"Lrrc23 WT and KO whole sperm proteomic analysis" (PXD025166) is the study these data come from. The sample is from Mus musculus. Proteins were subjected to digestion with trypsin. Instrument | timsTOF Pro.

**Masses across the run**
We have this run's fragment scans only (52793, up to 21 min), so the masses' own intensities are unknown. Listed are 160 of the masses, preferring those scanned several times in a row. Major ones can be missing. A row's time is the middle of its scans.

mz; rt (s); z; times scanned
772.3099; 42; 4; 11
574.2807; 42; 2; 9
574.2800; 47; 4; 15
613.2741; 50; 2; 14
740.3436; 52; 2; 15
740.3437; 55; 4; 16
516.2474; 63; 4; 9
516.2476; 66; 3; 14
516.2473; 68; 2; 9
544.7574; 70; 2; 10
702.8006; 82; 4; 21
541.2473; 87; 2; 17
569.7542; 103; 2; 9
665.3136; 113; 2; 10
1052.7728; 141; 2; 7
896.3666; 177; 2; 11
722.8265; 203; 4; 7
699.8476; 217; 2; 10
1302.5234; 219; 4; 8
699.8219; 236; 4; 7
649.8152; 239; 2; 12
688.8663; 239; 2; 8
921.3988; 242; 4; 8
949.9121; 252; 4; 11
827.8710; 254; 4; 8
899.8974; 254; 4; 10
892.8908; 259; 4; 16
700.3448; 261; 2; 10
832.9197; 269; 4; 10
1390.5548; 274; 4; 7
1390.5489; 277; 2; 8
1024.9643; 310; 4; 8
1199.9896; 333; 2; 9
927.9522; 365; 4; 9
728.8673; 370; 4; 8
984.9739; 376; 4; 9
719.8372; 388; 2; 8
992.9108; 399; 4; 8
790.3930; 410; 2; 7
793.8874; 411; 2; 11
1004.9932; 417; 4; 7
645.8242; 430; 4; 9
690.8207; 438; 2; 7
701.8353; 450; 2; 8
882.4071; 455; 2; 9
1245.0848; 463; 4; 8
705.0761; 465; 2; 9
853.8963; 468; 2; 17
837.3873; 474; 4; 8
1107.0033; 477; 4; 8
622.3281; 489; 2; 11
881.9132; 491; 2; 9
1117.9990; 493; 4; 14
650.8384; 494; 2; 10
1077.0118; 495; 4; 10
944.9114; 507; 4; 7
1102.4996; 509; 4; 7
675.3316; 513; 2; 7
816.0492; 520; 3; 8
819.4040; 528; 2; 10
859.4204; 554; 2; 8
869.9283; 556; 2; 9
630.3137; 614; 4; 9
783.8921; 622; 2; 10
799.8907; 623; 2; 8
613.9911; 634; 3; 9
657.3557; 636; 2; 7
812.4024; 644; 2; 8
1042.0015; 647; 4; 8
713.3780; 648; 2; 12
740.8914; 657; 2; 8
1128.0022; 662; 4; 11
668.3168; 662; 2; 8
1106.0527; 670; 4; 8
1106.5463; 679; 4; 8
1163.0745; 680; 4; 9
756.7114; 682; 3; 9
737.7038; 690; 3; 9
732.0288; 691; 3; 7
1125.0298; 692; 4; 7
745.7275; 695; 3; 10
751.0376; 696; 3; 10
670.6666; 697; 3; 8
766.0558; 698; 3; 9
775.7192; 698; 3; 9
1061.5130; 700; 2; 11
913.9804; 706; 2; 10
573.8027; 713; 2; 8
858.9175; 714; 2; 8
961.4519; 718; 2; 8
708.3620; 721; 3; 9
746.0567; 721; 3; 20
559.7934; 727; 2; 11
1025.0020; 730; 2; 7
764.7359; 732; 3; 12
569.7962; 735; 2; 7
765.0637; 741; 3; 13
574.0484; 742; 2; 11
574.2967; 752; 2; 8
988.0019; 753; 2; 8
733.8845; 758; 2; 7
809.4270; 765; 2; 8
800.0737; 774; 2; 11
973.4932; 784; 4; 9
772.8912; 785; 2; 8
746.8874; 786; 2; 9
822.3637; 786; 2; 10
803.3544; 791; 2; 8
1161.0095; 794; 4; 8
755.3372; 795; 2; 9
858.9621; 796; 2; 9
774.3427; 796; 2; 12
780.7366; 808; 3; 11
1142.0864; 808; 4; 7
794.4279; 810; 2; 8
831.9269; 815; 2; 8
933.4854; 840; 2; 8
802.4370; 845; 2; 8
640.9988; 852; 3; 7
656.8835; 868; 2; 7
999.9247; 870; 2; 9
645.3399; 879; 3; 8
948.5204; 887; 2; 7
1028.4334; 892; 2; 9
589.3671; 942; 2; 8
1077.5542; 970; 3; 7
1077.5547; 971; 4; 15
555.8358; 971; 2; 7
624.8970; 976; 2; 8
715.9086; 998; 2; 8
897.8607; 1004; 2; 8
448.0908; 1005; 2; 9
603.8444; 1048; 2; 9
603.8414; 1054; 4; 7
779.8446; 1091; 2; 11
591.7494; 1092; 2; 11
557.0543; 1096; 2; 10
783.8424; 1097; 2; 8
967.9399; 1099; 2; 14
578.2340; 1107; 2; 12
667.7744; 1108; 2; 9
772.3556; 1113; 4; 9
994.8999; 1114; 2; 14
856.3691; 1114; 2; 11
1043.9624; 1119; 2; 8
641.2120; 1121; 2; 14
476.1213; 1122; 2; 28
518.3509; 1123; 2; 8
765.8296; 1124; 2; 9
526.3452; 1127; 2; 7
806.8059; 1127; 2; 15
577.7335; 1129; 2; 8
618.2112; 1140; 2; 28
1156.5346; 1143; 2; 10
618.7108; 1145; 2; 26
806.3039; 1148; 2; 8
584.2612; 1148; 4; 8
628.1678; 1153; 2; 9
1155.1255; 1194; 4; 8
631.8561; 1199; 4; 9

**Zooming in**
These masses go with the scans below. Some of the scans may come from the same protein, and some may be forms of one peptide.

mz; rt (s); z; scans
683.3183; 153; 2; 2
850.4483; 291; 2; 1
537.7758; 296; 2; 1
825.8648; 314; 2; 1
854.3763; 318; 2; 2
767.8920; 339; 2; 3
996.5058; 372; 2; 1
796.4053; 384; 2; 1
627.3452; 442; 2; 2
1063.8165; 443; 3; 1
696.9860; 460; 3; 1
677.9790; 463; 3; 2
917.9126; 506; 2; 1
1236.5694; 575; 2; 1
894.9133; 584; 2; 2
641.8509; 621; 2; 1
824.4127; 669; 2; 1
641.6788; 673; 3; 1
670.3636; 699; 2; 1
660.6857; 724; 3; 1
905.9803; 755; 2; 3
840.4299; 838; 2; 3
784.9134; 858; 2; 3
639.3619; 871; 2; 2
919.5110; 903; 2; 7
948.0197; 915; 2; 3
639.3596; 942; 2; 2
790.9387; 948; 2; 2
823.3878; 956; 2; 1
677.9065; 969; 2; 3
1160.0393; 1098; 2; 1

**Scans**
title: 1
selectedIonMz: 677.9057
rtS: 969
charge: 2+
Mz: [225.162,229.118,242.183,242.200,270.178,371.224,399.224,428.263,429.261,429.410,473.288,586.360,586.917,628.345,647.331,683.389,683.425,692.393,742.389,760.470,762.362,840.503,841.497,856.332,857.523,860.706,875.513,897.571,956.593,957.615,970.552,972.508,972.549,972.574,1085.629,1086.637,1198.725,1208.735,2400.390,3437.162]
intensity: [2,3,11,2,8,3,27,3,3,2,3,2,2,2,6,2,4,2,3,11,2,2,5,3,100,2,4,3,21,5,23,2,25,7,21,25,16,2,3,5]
What each peak is:
| m/z | ion |
|---|---|
| 760.470 | y6 |
| 857.523 | y7 |
| 429.261 | y7(2+) |
| 956.593 | y8 |
| 1085.629 | y9 |
| 1198.725 | y10 |
| 270.178 | b2 |
| 399.224 | b3 |
| 692.393 | b6 |
| 840.503 | y7-NH3 |
| 242.183 | a2 |
| 371.224 | a3 |
| 229.118 | internal-EV |
| 586.360 | internal-PIVYL |
| 1086.637 | y9 iso1 |
Interpretation: [Carbamidomethyl]-VLEVPPIVYLR
Reliability: highly likely

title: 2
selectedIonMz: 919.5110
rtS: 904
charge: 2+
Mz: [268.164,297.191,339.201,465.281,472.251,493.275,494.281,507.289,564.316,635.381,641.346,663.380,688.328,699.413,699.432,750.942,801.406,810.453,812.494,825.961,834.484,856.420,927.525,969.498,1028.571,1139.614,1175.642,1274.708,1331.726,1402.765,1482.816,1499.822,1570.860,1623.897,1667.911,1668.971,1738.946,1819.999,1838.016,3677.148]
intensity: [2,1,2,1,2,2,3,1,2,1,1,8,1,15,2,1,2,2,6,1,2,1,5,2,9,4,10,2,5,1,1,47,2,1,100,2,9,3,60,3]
What each peak is:
| m/z | ion |
|---|---|
| 699.413 | y6 |
| 812.494 | y7 |
| 927.525 | y8 |
| 1028.571 | y9 |
| 1175.642 | y10 |
| 1274.708 | y11 |
| 1331.726 | y12 |
| 1402.765 | y13 |
| 1499.822 | y14 |
| 1570.860 | y15 |
| 1667.911 | y16 |
| 1738.946 | y17 |
| 268.164 | b3 |
| 339.201 | b4 |
| 507.289 | b6 |
| 564.316 | b7 |
| 663.380 | b8 |
| 810.453 | b9 |
| 1139.614 | b12 |
| 472.251 | y4-NH3 |
| 1838.016 | precursor |
| 493.275 | internal-PAPAGV |
Interpretation: VAPAPAGVFTDIPISNIR
Reliability: almost certain

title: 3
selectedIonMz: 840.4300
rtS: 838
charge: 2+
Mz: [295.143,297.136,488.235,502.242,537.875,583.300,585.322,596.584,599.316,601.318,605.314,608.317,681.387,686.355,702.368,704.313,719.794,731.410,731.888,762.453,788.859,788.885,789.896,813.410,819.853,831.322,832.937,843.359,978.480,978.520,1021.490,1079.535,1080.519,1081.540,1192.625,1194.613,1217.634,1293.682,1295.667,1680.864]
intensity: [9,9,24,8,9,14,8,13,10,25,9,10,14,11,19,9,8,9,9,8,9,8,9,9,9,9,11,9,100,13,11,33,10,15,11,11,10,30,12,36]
What each peak is:
| m/z | ion |
|---|---|
| 605.314 | y5 |
| 978.480 | y8 |
| 1079.535 | y9 |
| 1192.625 | y10 |
| 1293.682 | y11 |
| 488.235 | b5 |
| 601.318 | b6 |
| 702.368 | b7 |
| 583.300 | b6-H2O |
Interpretation: DTAVTLTPFEDTLTR
Reliability: highly likely

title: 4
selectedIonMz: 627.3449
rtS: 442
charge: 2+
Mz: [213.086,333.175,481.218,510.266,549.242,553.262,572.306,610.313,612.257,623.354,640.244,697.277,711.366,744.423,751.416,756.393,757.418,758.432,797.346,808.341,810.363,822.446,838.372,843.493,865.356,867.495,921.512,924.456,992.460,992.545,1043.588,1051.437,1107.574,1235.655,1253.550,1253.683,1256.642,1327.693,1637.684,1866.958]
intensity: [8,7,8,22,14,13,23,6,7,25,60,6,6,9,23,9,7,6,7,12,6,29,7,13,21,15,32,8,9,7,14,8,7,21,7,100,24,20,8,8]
What each peak is:
| m/z | ion |
|---|---|
| 333.175 | y3 |
| 744.423 | y7 |
| 843.493 | y8 |
| 510.266 | b5 |
| 623.354 | b6 |
| 751.416 | b7 |
| 822.446 | b8 |
| 921.512 | b9 |
| 992.545 | b10 |
| 1107.574 | b11 |
| 1253.683 | precursor |
Interpretation: QT[Dehydrated]QAVLQAVADK
Reliability: more likely than not

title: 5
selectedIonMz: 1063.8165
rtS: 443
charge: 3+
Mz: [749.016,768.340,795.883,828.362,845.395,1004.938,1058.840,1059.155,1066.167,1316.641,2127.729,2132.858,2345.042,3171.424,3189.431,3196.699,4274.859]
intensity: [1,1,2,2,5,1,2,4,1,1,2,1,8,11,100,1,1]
What each peak is:
| m/z | ion |
|---|---|
| 2345.042 | y22 |
| 845.395 | b8 |
| 828.362 | b8-NH3 |
| 3189.431 | precursor |
Interpretation: QAQSSTEIPLQAESGQGTEEEAAKDGEENR
Reliability: about even

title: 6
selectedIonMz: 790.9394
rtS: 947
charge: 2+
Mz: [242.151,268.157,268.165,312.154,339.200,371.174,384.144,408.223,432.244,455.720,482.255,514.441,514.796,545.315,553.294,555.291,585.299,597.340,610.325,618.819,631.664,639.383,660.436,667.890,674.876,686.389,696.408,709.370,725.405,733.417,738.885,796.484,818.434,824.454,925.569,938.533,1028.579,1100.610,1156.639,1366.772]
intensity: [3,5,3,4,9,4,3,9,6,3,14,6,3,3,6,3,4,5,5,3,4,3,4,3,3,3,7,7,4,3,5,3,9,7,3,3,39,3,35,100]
What each peak is:
| m/z | ion |
|---|---|
| 432.244 | y3 |
| 818.434 | y6 |
| 1028.579 | y8 |
| 514.796 | y8(2+) |
| 1156.639 | y10 |
| 1366.772 | y12 |
| 733.417 | y13(2+) |
| 312.154 | b3 |
| 482.255 | b5 |
| 553.294 | b6 |
| 674.876 | y12-H2O(2+) |
| 242.151 | internal-LGA |
| 268.165 | internal-PLG |
| 339.200 | internal-PLGA |
| 371.174 | internal-PLC[Carbamidomethyl] |
| 597.340 | internal-PLC[Carbamidomethyl]II |
| 696.408 | internal-PLC[Carbamidomethyl]IIV |
Interpretation: DVPLGAPLC[Carbamidomethyl]IIVE[Carbamidomethyl]K
Reliability: more likely than not
Alternatives: DVPLGAPLC[Carbamidomethyl]IIVEK[Carbamidomethyl] (less likely)
Same sequence; the site is what is uncertain.

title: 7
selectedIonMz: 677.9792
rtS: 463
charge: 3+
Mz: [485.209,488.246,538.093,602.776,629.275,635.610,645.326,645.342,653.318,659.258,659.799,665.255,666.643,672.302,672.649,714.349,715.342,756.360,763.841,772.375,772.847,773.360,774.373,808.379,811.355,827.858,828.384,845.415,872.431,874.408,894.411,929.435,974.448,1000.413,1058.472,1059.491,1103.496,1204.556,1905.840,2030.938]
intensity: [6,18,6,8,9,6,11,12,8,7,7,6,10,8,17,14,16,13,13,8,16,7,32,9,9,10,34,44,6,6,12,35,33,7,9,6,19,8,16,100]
What each peak is:
| m/z | ion |
|---|---|
| 645.342 | y5 |
| 774.373 | y6 |
| 845.415 | y7 |
| 974.448 | y8 |
| 1103.496 | y9 |
| 1204.556 | y10 |
| 602.776 | y10(2+) |
| 659.799 | y11(2+) |
| 772.847 | y13(2+) |
| 488.246 | b4 |
| 714.349 | b6 |
| 828.384 | b7 |
| 929.435 | b8 |
| 1058.472 | b9 |
| 756.360 | y6-H2O |
| 763.841 | y13-H2O(2+) |
| 811.355 | b7-NH3 |
| 827.858 | b14-NH3(2+) |
| 672.302 | precursor-NH3(3+) |
Interpretation: KPFDPENTEEAEFHVDK
Reliability: almost certain

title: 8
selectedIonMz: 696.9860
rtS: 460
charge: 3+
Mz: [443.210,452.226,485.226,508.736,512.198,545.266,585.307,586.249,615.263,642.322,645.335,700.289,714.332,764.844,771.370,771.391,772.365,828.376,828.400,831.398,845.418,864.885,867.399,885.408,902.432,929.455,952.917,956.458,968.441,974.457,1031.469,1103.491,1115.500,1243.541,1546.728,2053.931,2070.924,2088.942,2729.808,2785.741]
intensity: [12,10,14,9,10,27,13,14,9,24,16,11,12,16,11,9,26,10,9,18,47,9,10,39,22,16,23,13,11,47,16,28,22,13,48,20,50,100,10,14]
Relative to scan 7, this peptide measures about 57.02 Da heavier. Shared peaks include scan 7's y5, y7, y8 and y9. Moved by the same mass: scan 7's b4 to 545.266, b6 to 771.370, b7 to 885.408, b9 to 1115.500.
What each peak is:
| m/z | ion |
|---|---|
| 645.335 | y5 |
| 845.418 | y7 |
| 974.457 | y8 |
| 1103.491 | y9 |
| 545.266 | b4 |
| 642.322 | b5 |
| 771.370 | b6 |
| 885.408 | b7 |
| 443.210 | b7(2+) |
| 1115.500 | b9 |
| 864.885 | b14(2+) |
| 828.400 | y7-NH3 |
| 956.458 | y8-H2O |
| 867.399 | b7-H2O |
| 968.441 | b8-H2O |
| 485.226 | b8-NH3(2+) |
| 2088.942 | precursor |
| 586.249 | internal-PFDPE |
| 700.289 | internal-PFDPEN |
Interpretation: [Carbamidomethyl]-KPFDPENTEEAEFHVDK
Reliability: about even
Alternatives: KPFD[Carbamidomethyl]PENTEEAEFHVDK (less likely)
Same sequence; the site is what is uncertain.

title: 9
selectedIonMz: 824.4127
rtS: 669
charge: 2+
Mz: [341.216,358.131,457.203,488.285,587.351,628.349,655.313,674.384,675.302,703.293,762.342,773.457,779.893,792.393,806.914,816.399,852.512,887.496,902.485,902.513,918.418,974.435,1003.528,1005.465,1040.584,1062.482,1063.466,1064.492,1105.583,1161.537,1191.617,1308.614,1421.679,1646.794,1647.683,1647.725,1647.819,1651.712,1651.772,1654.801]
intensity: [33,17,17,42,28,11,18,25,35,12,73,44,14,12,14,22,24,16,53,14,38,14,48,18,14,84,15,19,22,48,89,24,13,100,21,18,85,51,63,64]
What each peak is:
| m/z | ion |
|---|---|
| 674.384 | y6 |
| 773.457 | y7 |
| 902.485 | y8 |
| 1003.528 | y9 |
| 1191.617 | y11 |
| 358.131 | b3 |
| 457.203 | b4 |
| 974.435 | b9 |
| 1647.819 | precursor |
Interpretation: [Carbamidomethyl]-GENVSTTEVEAVLSR
Reliability: less likely
Alternatives: GE[Carbamidomethyl]NVSTTEVEAVLSR (less likely)
Same sequence; the site is what is uncertain.

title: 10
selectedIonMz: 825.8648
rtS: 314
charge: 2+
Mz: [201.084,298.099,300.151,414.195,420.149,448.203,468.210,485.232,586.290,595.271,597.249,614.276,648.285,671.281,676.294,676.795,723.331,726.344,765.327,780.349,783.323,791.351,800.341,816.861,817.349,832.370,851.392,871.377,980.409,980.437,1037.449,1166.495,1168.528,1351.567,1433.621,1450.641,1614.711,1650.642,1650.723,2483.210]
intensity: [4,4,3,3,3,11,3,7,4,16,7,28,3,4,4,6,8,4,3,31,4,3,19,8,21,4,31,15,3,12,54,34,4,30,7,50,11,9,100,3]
What each peak is:
| m/z | ion |
|---|---|
| 448.203 | y4 |
| 595.271 | y5 |
| 723.331 | y6 |
| 780.349 | y7 |
| 851.392 | y8 |
| 980.437 | y9 |
| 1037.449 | y10 |
| 1166.495 | y11 |
| 1351.567 | y13 |
| 676.294 | y13(2+) |
| 1450.641 | y14 |
| 201.084 | b2 |
| 300.151 | b3 |
| 485.232 | b5 |
| 614.276 | b6 |
| 800.341 | b8 |
| 871.377 | b9 |
| 1433.621 | y14-NH3 |
| 468.210 | b5-NH3 |
| 597.249 | b6-NH3 |
| 783.323 | b8-NH3 |
| 816.861 | precursor-H2O(2+) |
| 817.349 | precursor-NH3(2+) |
| 1650.723 | precursor |
| 414.195 | internal-EVGQ |
| 676.795 | y13(2+) iso1 |
Interpretation: AEVGQEGEAGQFDGEK
Reliability: almost certain

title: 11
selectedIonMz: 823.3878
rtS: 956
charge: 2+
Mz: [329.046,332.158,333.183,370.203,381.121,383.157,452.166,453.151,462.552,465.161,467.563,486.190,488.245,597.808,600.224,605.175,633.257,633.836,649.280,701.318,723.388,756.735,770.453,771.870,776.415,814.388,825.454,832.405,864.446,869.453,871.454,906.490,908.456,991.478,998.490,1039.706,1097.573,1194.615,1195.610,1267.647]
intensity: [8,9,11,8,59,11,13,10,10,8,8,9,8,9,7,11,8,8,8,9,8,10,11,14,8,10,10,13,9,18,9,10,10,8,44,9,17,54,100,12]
What each peak is:
| m/z | ion |
|---|---|
| 333.183 | y3 |
| 869.453 | y7 |
| 998.490 | y8 |
| 1097.573 | y9 |
| 1194.615 | y10 |
| 597.808 | y10(2+) |
| 381.121 | b3 |
| 452.166 | b4 |
| 814.388 | precursor-H2O(2+) |
| 332.158 | internal-YAP |
Interpretation: C[Carbamidomethyl]GYAPVEFFLEGTR
Reliability: highly likely

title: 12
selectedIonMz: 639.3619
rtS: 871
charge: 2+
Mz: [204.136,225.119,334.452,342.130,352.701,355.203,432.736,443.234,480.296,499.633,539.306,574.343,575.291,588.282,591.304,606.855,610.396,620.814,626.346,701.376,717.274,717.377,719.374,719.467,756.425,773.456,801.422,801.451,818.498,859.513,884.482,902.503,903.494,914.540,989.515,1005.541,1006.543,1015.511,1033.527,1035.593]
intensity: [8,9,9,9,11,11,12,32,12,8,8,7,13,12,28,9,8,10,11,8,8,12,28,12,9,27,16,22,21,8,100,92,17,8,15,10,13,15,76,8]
What each peak is:
| m/z | ion |
|---|---|
| 591.304 | b4 |
| 801.451 | b6 |
| 902.503 | b7 |
| 1033.527 | b8 |
| 884.482 | b7-H2O |
| 443.234 | b7-NH3(2+) |
| 1015.511 | b8-H2O |
| 773.456 | a6 |
| 1005.541 | a8 |
Interpretation: [Carbamidomethyl]-YLEKPITMLL
Reliability: less likely

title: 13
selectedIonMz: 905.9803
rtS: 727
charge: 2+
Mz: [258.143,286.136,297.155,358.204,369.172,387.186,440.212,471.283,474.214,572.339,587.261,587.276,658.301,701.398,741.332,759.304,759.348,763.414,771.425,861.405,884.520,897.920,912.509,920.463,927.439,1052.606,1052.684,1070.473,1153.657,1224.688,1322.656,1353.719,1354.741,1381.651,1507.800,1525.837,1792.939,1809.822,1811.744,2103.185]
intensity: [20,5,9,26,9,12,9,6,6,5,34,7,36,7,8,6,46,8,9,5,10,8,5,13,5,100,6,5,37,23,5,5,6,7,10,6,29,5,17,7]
What each peak is:
| m/z | ion |
|---|---|
| 358.204 | y4 |
| 572.339 | y6 |
| 771.425 | y8 |
| 884.520 | y9 |
| 1052.606 | y11 |
| 1153.657 | y12 |
| 1224.688 | y13 |
| 1353.719 | y14 |
| 1525.837 | y16 |
| 763.414 | y16(2+) |
| 286.136 | b2 |
| 387.186 | b3 |
| 587.261 | b5 |
| 658.301 | b6 |
| 759.348 | b7 |
| 927.439 | b9 |
| 1507.800 | y16-H2O |
| 369.172 | b3-H2O |
| 440.212 | b4-H2O |
| 741.332 | b7-H2O |
| 1322.656 | b13-H2O |
| 258.143 | a2 |
Interpretation: [Carbamidomethyl]-DITAEATPALAQTLPGGK
Reliability: more likely than not

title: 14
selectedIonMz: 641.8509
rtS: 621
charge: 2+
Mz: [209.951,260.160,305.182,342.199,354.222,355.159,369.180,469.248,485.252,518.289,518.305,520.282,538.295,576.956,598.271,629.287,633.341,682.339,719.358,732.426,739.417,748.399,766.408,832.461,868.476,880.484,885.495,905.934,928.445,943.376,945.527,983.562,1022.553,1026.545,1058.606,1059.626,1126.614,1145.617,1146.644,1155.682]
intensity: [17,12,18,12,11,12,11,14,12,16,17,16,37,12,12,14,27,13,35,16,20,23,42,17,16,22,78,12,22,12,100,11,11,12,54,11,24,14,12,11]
What each peak is:
| m/z | ion |
|---|---|
| 945.527 | y8 |
| 1058.606 | y9 |
| 538.295 | b5 |
| 766.408 | b7 |
| 520.282 | b5-H2O |
| 748.399 | b7-H2O |
| 633.341 | precursor-NH3(2+) |
| 342.199 | internal-LLD |
Interpretation: HSLSLLDLEQK
Reliability: highly likely

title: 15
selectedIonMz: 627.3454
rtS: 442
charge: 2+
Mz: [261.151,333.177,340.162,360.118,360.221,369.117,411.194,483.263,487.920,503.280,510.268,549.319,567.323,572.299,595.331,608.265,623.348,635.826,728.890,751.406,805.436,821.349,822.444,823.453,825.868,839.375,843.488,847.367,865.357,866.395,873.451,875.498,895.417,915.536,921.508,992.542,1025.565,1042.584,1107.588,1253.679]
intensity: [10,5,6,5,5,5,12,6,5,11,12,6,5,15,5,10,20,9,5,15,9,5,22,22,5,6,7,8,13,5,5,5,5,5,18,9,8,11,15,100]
What each peak is:
| m/z | ion |
|---|---|
| 333.177 | y3 |
| 503.280 | y5 |
| 843.488 | y8 |
| 1042.584 | y10 |
| 340.162 | b3 |
| 411.194 | b4 |
| 510.268 | b5 |
| 623.348 | b6 |
| 751.406 | b7 |
| 822.444 | b8 |
| 921.508 | b9 |
| 992.542 | b10 |
| 1107.588 | b11 |
| 1025.565 | y10-NH3 |
| 1253.679 | precursor |
| 823.453 | b8 iso1 |
Interpretation: QT[Dehydrated]QAVLQAVADK
Reliability: highly likely

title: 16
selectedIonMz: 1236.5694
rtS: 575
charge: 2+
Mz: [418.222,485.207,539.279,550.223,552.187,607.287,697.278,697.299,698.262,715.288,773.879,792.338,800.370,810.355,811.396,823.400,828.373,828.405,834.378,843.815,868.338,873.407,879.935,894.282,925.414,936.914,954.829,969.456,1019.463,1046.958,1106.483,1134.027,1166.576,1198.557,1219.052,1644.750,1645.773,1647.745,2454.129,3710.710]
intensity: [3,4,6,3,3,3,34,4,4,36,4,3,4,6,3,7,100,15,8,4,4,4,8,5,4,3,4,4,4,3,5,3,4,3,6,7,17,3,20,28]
What each peak is:
| m/z | ion |
|---|---|
| 418.222 | y4 |
| 834.378 | y8 |
| 1019.463 | y10 |
| 1106.483 | y11 |
| 1644.750 | y16 |
| 485.207 | b5 |
| 715.288 | b7 |
| 828.373 | b8 |
| 925.414 | b9 |
| 1166.576 | b11 |
| 697.278 | b7-H2O |
| 698.262 | b7-NH3 |
| 810.355 | b8-H2O |
| 800.370 | a8 |
| 539.279 | internal-PLQAE |
Interpretation: [Gln->pyro-Glu]-QAQSSTEIPLQAESGQGTEEEAAK
Reliability: highly likely

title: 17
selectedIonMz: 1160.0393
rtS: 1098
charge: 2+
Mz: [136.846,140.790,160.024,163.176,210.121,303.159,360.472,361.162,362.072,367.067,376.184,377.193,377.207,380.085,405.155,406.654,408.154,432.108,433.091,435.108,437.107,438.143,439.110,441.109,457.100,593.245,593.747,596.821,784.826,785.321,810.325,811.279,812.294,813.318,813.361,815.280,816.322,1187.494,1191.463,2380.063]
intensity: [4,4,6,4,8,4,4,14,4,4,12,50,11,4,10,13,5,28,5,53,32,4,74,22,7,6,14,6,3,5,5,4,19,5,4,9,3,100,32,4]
What each peak is: no assignments
Interpretation: unknown

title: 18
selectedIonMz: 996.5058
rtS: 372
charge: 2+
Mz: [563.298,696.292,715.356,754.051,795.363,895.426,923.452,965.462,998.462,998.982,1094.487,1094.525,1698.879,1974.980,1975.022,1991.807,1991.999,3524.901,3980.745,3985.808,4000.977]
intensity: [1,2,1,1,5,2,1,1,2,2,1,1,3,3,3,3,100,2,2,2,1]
What each peak is:
| m/z | ion |
|---|---|
| 563.298 | y5 |
| 696.292 | b6 |
| 795.363 | b7 |
| 965.462 | b9 |
| 715.356 | b13(2+) |
| 923.452 | b17(2+) |
| 1991.999 | precursor |
Interpretation: TEAHQEVVAEVHVSTVEK
Reliability: highly likely

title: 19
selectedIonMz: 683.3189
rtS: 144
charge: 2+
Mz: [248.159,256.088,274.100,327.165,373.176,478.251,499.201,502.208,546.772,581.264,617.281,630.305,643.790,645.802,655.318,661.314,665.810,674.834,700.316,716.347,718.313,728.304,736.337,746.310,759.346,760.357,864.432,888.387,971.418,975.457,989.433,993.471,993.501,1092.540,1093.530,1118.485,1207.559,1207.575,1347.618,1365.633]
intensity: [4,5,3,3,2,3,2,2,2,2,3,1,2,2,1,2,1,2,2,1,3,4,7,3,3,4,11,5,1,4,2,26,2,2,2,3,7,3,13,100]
What each peak is:
| m/z | ion |
|---|---|
| 248.159 | y2 |
| 478.251 | y4 |
| 736.337 | y6 |
| 864.432 | y7 |
| 993.471 | y8 |
| 1092.540 | y9 |
| 546.772 | y9(2+) |
| 1207.575 | y10 |
| 274.100 | b3 |
| 373.176 | b4 |
| 502.208 | b5 |
| 630.305 | b6 |
| 759.346 | b7 |
| 888.387 | b8 |
| 989.433 | b9 |
| 1118.485 | b10 |
| 718.313 | y6-H2O |
| 975.457 | y8-H2O |
| 645.802 | y11-H2O(2+) |
| 971.418 | b9-H2O |
| 1365.633 | precursor |
Interpretation: GTDVEKEETETK
Reliability: almost certain

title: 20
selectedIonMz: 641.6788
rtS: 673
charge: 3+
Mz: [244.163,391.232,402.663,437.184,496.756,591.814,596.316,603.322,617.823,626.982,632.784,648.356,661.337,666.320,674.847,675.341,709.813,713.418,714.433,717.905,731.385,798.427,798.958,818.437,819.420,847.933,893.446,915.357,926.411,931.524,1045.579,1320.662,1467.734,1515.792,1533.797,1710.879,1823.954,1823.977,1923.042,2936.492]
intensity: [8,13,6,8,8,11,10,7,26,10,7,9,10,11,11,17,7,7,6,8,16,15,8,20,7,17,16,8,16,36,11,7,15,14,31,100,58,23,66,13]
What each peak is:
| m/z | ion |
|---|---|
| 244.163 | y2 |
| 391.232 | y3 |
| 818.437 | y7 |
| 931.524 | y8 |
| 591.814 | y10(2+) |
| 648.356 | y11(2+) |
| 1467.734 | y13 |
| 798.427 | y14(2+) |
| 1710.879 | y15 |
| 1823.954 | y16 |
| 496.756 | b9(2+) |
| 617.823 | b11(2+) |
| 674.847 | b12(2+) |
| 731.385 | b13(2+) |
| 1515.792 | b14-NH3 |
Interpretation: VIDKDGIHNLENIAFPK
Reliability: almost certain

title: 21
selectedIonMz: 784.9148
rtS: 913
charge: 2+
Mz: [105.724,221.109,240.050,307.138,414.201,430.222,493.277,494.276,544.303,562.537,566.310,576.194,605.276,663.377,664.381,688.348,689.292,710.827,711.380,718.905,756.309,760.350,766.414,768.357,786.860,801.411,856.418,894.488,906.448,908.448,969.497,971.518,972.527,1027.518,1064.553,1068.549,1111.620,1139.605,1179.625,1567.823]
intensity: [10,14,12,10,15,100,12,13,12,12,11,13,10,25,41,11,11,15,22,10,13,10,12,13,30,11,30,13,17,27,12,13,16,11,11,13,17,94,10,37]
What each peak is:
| m/z | ion |
|---|---|
| 430.222 | y4 |
| 906.448 | y8 |
| 663.377 | b8 |
| 1139.605 | b12 |
| 1111.620 | a12 |
| 493.277 | internal-PAPAGV |
Interpretation: VAPAPAGVFTDIPISN
Reliability: less likely

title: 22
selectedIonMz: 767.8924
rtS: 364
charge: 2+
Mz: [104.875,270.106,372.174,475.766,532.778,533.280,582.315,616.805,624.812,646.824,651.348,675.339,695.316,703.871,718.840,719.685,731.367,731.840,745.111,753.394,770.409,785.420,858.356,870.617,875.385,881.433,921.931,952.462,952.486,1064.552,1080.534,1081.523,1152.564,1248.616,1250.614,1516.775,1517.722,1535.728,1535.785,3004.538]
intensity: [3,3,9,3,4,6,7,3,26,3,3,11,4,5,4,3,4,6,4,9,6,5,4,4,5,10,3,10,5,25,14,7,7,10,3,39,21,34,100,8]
What each peak is:
| m/z | ion |
|---|---|
| 731.367 | y7 |
| 1064.552 | y10 |
| 532.778 | y10(2+) |
| 582.315 | y11(2+) |
| 646.824 | y12(2+) |
| 372.174 | b3 |
Interpretation: ELEVPVHTGPNSQK
Reliability: highly likely

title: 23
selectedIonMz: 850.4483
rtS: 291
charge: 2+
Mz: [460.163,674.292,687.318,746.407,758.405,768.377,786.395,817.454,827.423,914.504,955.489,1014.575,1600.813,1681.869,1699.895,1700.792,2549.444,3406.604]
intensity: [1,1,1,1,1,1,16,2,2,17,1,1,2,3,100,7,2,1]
What each peak is:
| m/z | ion |
|---|---|
| 746.407 | y6 |
| 817.454 | y7 |
| 914.504 | y8 |
| 1600.813 | y14 |
| 687.318 | b6 |
| 786.395 | b7 |
| 768.377 | b7-H2O |
| 1699.895 | precursor |
| 460.163 | internal-EDSQ |
Interpretation: VKEDSQVPATQTLQR
Reliability: highly likely

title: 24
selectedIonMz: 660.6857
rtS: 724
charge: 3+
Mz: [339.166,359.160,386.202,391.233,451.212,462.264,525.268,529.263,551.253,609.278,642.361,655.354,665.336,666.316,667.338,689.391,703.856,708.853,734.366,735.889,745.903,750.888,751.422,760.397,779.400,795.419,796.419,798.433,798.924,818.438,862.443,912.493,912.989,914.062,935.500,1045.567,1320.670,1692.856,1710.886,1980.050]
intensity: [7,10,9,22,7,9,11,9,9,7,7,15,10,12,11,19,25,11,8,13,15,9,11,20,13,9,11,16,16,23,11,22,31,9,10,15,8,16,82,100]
Against scan 20, the neutral mass is about 57.02 Da heavier. The peaks in common include scan 20's y3, y7 and y15. Moved by the same mass, divided by the ion's charge: scan 20's b9(2+) to 525.268.
What each peak is:
| m/z | ion |
|---|---|
| 391.233 | y3 |
| 462.264 | y4 |
| 689.391 | y6 |
| 818.438 | y7 |
| 1045.567 | y9 |
| 1710.886 | y15 |
| 912.493 | y16(2+) |
| 798.433 | b7 |
| 935.500 | b8 |
| 525.268 | b9(2+) |
| 795.419 | b14(2+) |
| 1692.856 | y15-H2O |
| 667.338 | b6-H2O |
| 750.888 | b13-H2O(2+) |
| 1980.050 | precursor |
| 912.989 | y16(2+) iso1 |
Interpretation: [Carbamidomethyl]-VIDKDGIHNLENIAFPK
Reliability: highly likely

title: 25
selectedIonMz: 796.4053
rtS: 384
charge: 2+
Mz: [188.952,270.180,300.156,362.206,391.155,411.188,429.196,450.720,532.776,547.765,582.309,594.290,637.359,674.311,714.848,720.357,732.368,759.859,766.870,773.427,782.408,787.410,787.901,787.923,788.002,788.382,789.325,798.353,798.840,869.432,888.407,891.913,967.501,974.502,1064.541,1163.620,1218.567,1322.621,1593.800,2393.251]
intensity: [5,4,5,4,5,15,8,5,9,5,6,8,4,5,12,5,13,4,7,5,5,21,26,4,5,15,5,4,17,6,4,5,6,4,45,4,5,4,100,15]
What each peak is:
| m/z | ion |
|---|---|
| 362.206 | y3 |
| 967.501 | y9 |
| 1064.541 | y10 |
| 532.776 | y10(2+) |
| 1163.620 | y11 |
| 582.309 | y11(2+) |
| 300.156 | b2 |
| 429.196 | b3 |
| 411.188 | b3-H2O |
| 714.848 | b13-NH3(2+) |
| 787.410 | precursor-H2O(2+) |
| 787.901 | precursor-NH3(2+) |
Interpretation: [Carbamidomethyl]-ELEVPVHTGPNSQK
Reliability: less likely
Alternatives: E[Carbamidomethyl]LEVPVHTGPNSQK (less likely)
Same sequence; the site is what is uncertain.

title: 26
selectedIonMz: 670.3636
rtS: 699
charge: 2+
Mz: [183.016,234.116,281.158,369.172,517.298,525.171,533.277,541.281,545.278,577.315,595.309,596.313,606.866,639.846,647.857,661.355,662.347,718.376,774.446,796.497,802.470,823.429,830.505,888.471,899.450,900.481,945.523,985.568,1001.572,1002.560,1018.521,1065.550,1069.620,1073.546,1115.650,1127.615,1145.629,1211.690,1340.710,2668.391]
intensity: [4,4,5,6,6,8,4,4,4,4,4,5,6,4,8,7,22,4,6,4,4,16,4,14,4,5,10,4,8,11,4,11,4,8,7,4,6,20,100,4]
Against scan 14, the neutral mass is about 57.03 Da heavier. Shared peaks include scan 14's y8. Shifted by that mass: that scan's b5 to 595.309, b7 to 823.429.
What each peak is:
| m/z | ion |
|---|---|
| 517.298 | y4 |
| 945.523 | y8 |
| 1145.629 | y10 |
| 595.309 | b5 |
| 823.429 | b7 |
| 1065.550 | b9 |
| 533.277 | b9(2+) |
| 1127.615 | y10-H2O |
| 577.315 | b5-H2O |
| 661.355 | precursor-H2O(2+) |
Interpretation: [Carbamidomethyl]-HSLSLLDLEQK
Reliability: about even
Alternatives: H[Carbamidomethyl]SLSLLDLEQK (less likely)
Same sequence; the site is what is uncertain.

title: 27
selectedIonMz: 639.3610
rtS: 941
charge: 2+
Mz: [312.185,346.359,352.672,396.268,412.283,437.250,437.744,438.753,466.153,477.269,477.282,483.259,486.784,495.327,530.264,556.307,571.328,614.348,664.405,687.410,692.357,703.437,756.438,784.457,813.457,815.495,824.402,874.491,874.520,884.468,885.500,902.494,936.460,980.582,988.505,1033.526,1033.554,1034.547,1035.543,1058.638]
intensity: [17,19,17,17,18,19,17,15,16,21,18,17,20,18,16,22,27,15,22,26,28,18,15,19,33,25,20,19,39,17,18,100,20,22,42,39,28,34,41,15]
What each peak is:
| m/z | ion |
|---|---|
| 477.269 | y4 |
| 687.410 | y6 |
| 815.495 | y7 |
| 902.494 | b7 |
| 1033.526 | b8 |
| 884.468 | b7-H2O |
| 874.491 | a7 |
| 556.307 | internal-PITML |
Interpretation: [Carbamidomethyl]-YLEKPITMLL
Reliability: more likely than not
Alternatives: YLE[Carbamidomethyl]KPITMLL (less likely)
Same sequence; the site is what is uncertain.

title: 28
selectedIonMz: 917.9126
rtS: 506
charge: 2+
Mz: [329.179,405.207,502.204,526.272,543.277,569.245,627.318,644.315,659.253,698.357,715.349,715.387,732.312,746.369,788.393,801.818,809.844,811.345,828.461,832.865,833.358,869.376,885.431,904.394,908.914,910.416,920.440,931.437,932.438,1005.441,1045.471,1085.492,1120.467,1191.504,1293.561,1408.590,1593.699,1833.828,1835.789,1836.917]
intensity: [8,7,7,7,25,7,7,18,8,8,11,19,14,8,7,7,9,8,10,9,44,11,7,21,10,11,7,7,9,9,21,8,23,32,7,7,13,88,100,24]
What each peak is:
| m/z | ion |
|---|---|
| 569.245 | y4 |
| 732.312 | y5 |
| 833.358 | y6 |
| 904.394 | y7 |
| 1005.441 | y8 |
| 1120.467 | y9 |
| 1191.504 | y10 |
| 1593.699 | y14 |
| 832.865 | y15(2+) |
| 329.179 | b3 |
| 543.277 | b5 |
| 644.315 | b6 |
| 715.349 | b7 |
| 931.437 | b9 |
| 1085.492 | b11-H2O |
| 908.914 | precursor-H2O(2+) |
Interpretation: [Carbamidomethyl]-IASVDTADTATYYC[Carbamidomethyl]AR
Reliability: highly likely

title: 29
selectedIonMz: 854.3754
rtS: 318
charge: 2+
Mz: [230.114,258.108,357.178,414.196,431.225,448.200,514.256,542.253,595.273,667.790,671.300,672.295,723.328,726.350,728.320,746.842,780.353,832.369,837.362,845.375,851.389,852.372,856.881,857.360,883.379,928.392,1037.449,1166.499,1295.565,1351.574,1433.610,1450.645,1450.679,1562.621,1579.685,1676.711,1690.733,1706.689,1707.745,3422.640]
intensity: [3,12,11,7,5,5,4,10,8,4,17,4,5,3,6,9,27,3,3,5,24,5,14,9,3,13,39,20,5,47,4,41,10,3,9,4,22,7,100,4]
Against scan 10, the neutral mass is about 57.02 Da heavier. Shared peaks include scan 10's y5, y6, y7, y8, y10, y11, y13 and y14. Shifted by that mass: scan 10's b2 to 258.108, b3 to 357.178, b5 to 542.253, b6 to 671.300, b8 to 857.360.
What each peak is:
| m/z | ion |
|---|---|
| 448.200 | y4 |
| 595.273 | y5 |
| 723.328 | y6 |
| 780.353 | y7 |
| 851.389 | y8 |
| 1037.449 | y10 |
| 1166.499 | y11 |
| 1351.574 | y13 |
| 1450.645 | y14 |
| 1579.685 | y15 |
| 258.108 | b2 |
| 357.178 | b3 |
| 414.196 | b4 |
| 542.253 | b5 |
| 671.300 | b6 |
| 728.320 | b7 |
| 857.360 | b8 |
| 928.392 | b9 |
| 1433.610 | y14-NH3 |
| 230.114 | a2 |
| 845.375 | precursor-H2O(2+) |
| 1707.745 | precursor |
Interpretation: [Carbamidomethyl]-AEVGQEGEAGQFDGEK
Reliability: highly likely

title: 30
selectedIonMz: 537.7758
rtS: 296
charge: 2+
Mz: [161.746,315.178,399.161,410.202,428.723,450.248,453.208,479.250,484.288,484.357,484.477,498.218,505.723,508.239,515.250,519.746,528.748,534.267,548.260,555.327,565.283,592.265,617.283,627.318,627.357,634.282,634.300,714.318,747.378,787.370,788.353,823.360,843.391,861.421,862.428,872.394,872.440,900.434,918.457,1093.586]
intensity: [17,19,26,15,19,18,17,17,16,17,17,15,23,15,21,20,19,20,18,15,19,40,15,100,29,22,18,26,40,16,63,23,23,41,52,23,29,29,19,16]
What each peak is:
| m/z | ion |
|---|---|
| 634.300 | y5 |
| 747.378 | y6 |
| 861.421 | y7 |
| 627.318 | b5 |
| 900.434 | b7 |
| 872.440 | a7 |
Interpretation: [Carbamidomethyl]-RNLADC[Carbamidomethyl]LR
Reliability: more likely than not

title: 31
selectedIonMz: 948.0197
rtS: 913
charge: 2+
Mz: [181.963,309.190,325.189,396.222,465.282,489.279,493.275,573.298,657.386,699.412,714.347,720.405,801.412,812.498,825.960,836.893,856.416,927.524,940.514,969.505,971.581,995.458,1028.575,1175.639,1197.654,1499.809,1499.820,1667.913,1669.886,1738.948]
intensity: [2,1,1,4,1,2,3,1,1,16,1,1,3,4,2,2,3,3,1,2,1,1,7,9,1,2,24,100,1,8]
Against scan 2, this peptide measures about 57.02 Da heavier. The peaks in common include scan 2's y6, y7, y8, y9, y10, y14, y16 and y17. Moved by the same mass: that scan's b3 to 325.189, b4 to 396.222, b8 to 720.405.
What each peak is:
| m/z | ion |
|---|---|
| 489.279 | y4 |
| 699.412 | y6 |
| 812.498 | y7 |
| 927.524 | y8 |
| 1028.575 | y9 |
| 1175.639 | y10 |
| 1499.820 | y14 |
| 1667.913 | y16 |
| 1738.948 | y17 |
| 325.189 | b3 |
| 396.222 | b4 |
| 493.275 | b5 |
| 720.405 | b8 |
| 465.282 | a5 |
Interpretation: [Carbamidomethyl]-VAPAPAGVFTDIPISNIR
Reliability: highly likely

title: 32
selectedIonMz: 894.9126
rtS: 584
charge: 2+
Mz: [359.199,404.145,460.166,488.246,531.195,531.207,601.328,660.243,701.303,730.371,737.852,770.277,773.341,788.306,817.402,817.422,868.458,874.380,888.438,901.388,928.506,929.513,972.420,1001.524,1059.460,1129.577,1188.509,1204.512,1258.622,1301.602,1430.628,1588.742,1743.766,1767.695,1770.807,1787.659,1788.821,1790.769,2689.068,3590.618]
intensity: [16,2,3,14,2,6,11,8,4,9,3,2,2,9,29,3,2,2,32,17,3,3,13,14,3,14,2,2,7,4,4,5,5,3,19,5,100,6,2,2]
What each peak is:
| m/z | ion |
|---|---|
| 359.199 | y3 |
| 488.246 | y4 |
| 601.328 | y5 |
| 730.371 | y6 |
| 817.402 | y7 |
| 888.438 | y8 |
| 1001.524 | y9 |
| 1129.577 | y10 |
| 1258.622 | y11 |
| 1588.742 | y15 |
| 460.166 | b5 |
| 531.207 | b6 |
| 660.243 | b7 |
| 788.306 | b8 |
| 901.388 | b9 |
| 972.420 | b10 |
| 1059.460 | b11 |
| 1188.509 | b12 |
| 1430.628 | b14 |
| 1788.821 | precursor |
Interpretation: AEDSGAEQLASEIEPSR
Reliability: almost certain

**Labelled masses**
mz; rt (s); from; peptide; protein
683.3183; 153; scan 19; GTDVEKEETETK; Akap12
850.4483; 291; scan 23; VKEDSQVPATQTLQR; Akap12
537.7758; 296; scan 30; [Carbamidomethyl]-RNLADC[Carbamidomethyl]LR (uncertain); Psmb2, if the peptide is right
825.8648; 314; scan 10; AEVGQEGEAGQFDGEK; Akap12
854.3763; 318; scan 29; [Carbamidomethyl]-AEVGQEGEAGQFDGEK; Akap12
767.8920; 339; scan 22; ELEVPVHTGPNSQK; Akap12
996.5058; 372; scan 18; TEAHQEVVAEVHVSTVEK; Akap12
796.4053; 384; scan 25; [Carbamidomethyl]-ELEVPVHTGPNSQK (only a guess); Akap12, if the peptide is right
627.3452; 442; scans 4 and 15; QT[Dehydrated]QAVLQAVADK; Akap12
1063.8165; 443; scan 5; QAQSSTEIPLQAESGQGTEEEAAKDGEENR (uncertain); Akap12, if the peptide is right
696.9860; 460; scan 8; [Carbamidomethyl]-KPFDPENTEEAEFHVDK (uncertain); Serpina1b, if the peptide is right
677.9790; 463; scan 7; KPFDPENTEEAEFHVDK; Serpina1b
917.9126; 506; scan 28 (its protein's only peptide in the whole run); [Carbamidomethyl]-IASVDTADTATYYC[Carbamidomethyl]AR; Fab4201 heavy chain (A0A0M3KL48) (rests on one peptide)
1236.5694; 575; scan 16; [Gln->pyro-Glu]-QAQSSTEIPLQAESGQGTEEEAAK; Akap12
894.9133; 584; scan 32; AEDSGAEQLASEIEPSR; Akap12
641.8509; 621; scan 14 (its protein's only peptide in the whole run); HSLSLLDLEQK; Pex3 (rests on one peptide)
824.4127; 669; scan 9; [Carbamidomethyl]-GENVSTTEVEAVLSR (only a guess); Slc27a1, if the peptide is right
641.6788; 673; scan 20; VIDKDGIHNLENIAFPK; Psmb2
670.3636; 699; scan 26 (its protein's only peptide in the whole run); [Carbamidomethyl]-HSLSLLDLEQK (uncertain); Pex3, if the peptide is right (rests on one peptide)
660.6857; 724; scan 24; [Carbamidomethyl]-VIDKDGIHNLENIAFPK; Psmb2
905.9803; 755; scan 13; [Carbamidomethyl]-DITAEATPALAQTLPGGK (uncertain); Akap12, if the peptide is right
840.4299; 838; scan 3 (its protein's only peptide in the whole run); DTAVTLTPFEDTLTR; Tmem38b (rests on one peptide)
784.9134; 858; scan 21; VAPAPAGVFTDIPISN (only a guess); Dlat, if the peptide is right
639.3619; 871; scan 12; [Carbamidomethyl]-YLEKPITMLL (only a guess); Dlat, if the peptide is right
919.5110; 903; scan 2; VAPAPAGVFTDIPISNIR; Dlat
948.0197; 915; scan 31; [Carbamidomethyl]-VAPAPAGVFTDIPISNIR; Dlat
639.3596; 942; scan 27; [Carbamidomethyl]-YLEKPITMLL (uncertain); Dlat, if the peptide is right
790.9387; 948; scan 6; DVPLGAPLC[Carbamidomethyl]IIVE[Carbamidomethyl]K (uncertain); Dlat, if the peptide is right
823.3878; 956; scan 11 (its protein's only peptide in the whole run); C[Carbamidomethyl]GYAPVEFFLEGTR; Gnpat (rests on one peptide)
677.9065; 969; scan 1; [Carbamidomethyl]-VLEVPPIVYLR; Acot7
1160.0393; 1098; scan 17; unassigned; -

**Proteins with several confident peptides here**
- Scans 10, 15, 16, 18, 19, 22, 23, 29 and 32: 8 peptides of A-kinase anchor protein 12 (Akap12, Q9WTQ5). These scans cover residues 231-254, 386-403, 764-780, 1017-1043, 1227-1242, 1251-1264 and 1299-1310 of its 1684 residues. Scans 4, 5, 13 and 25 may belong here too.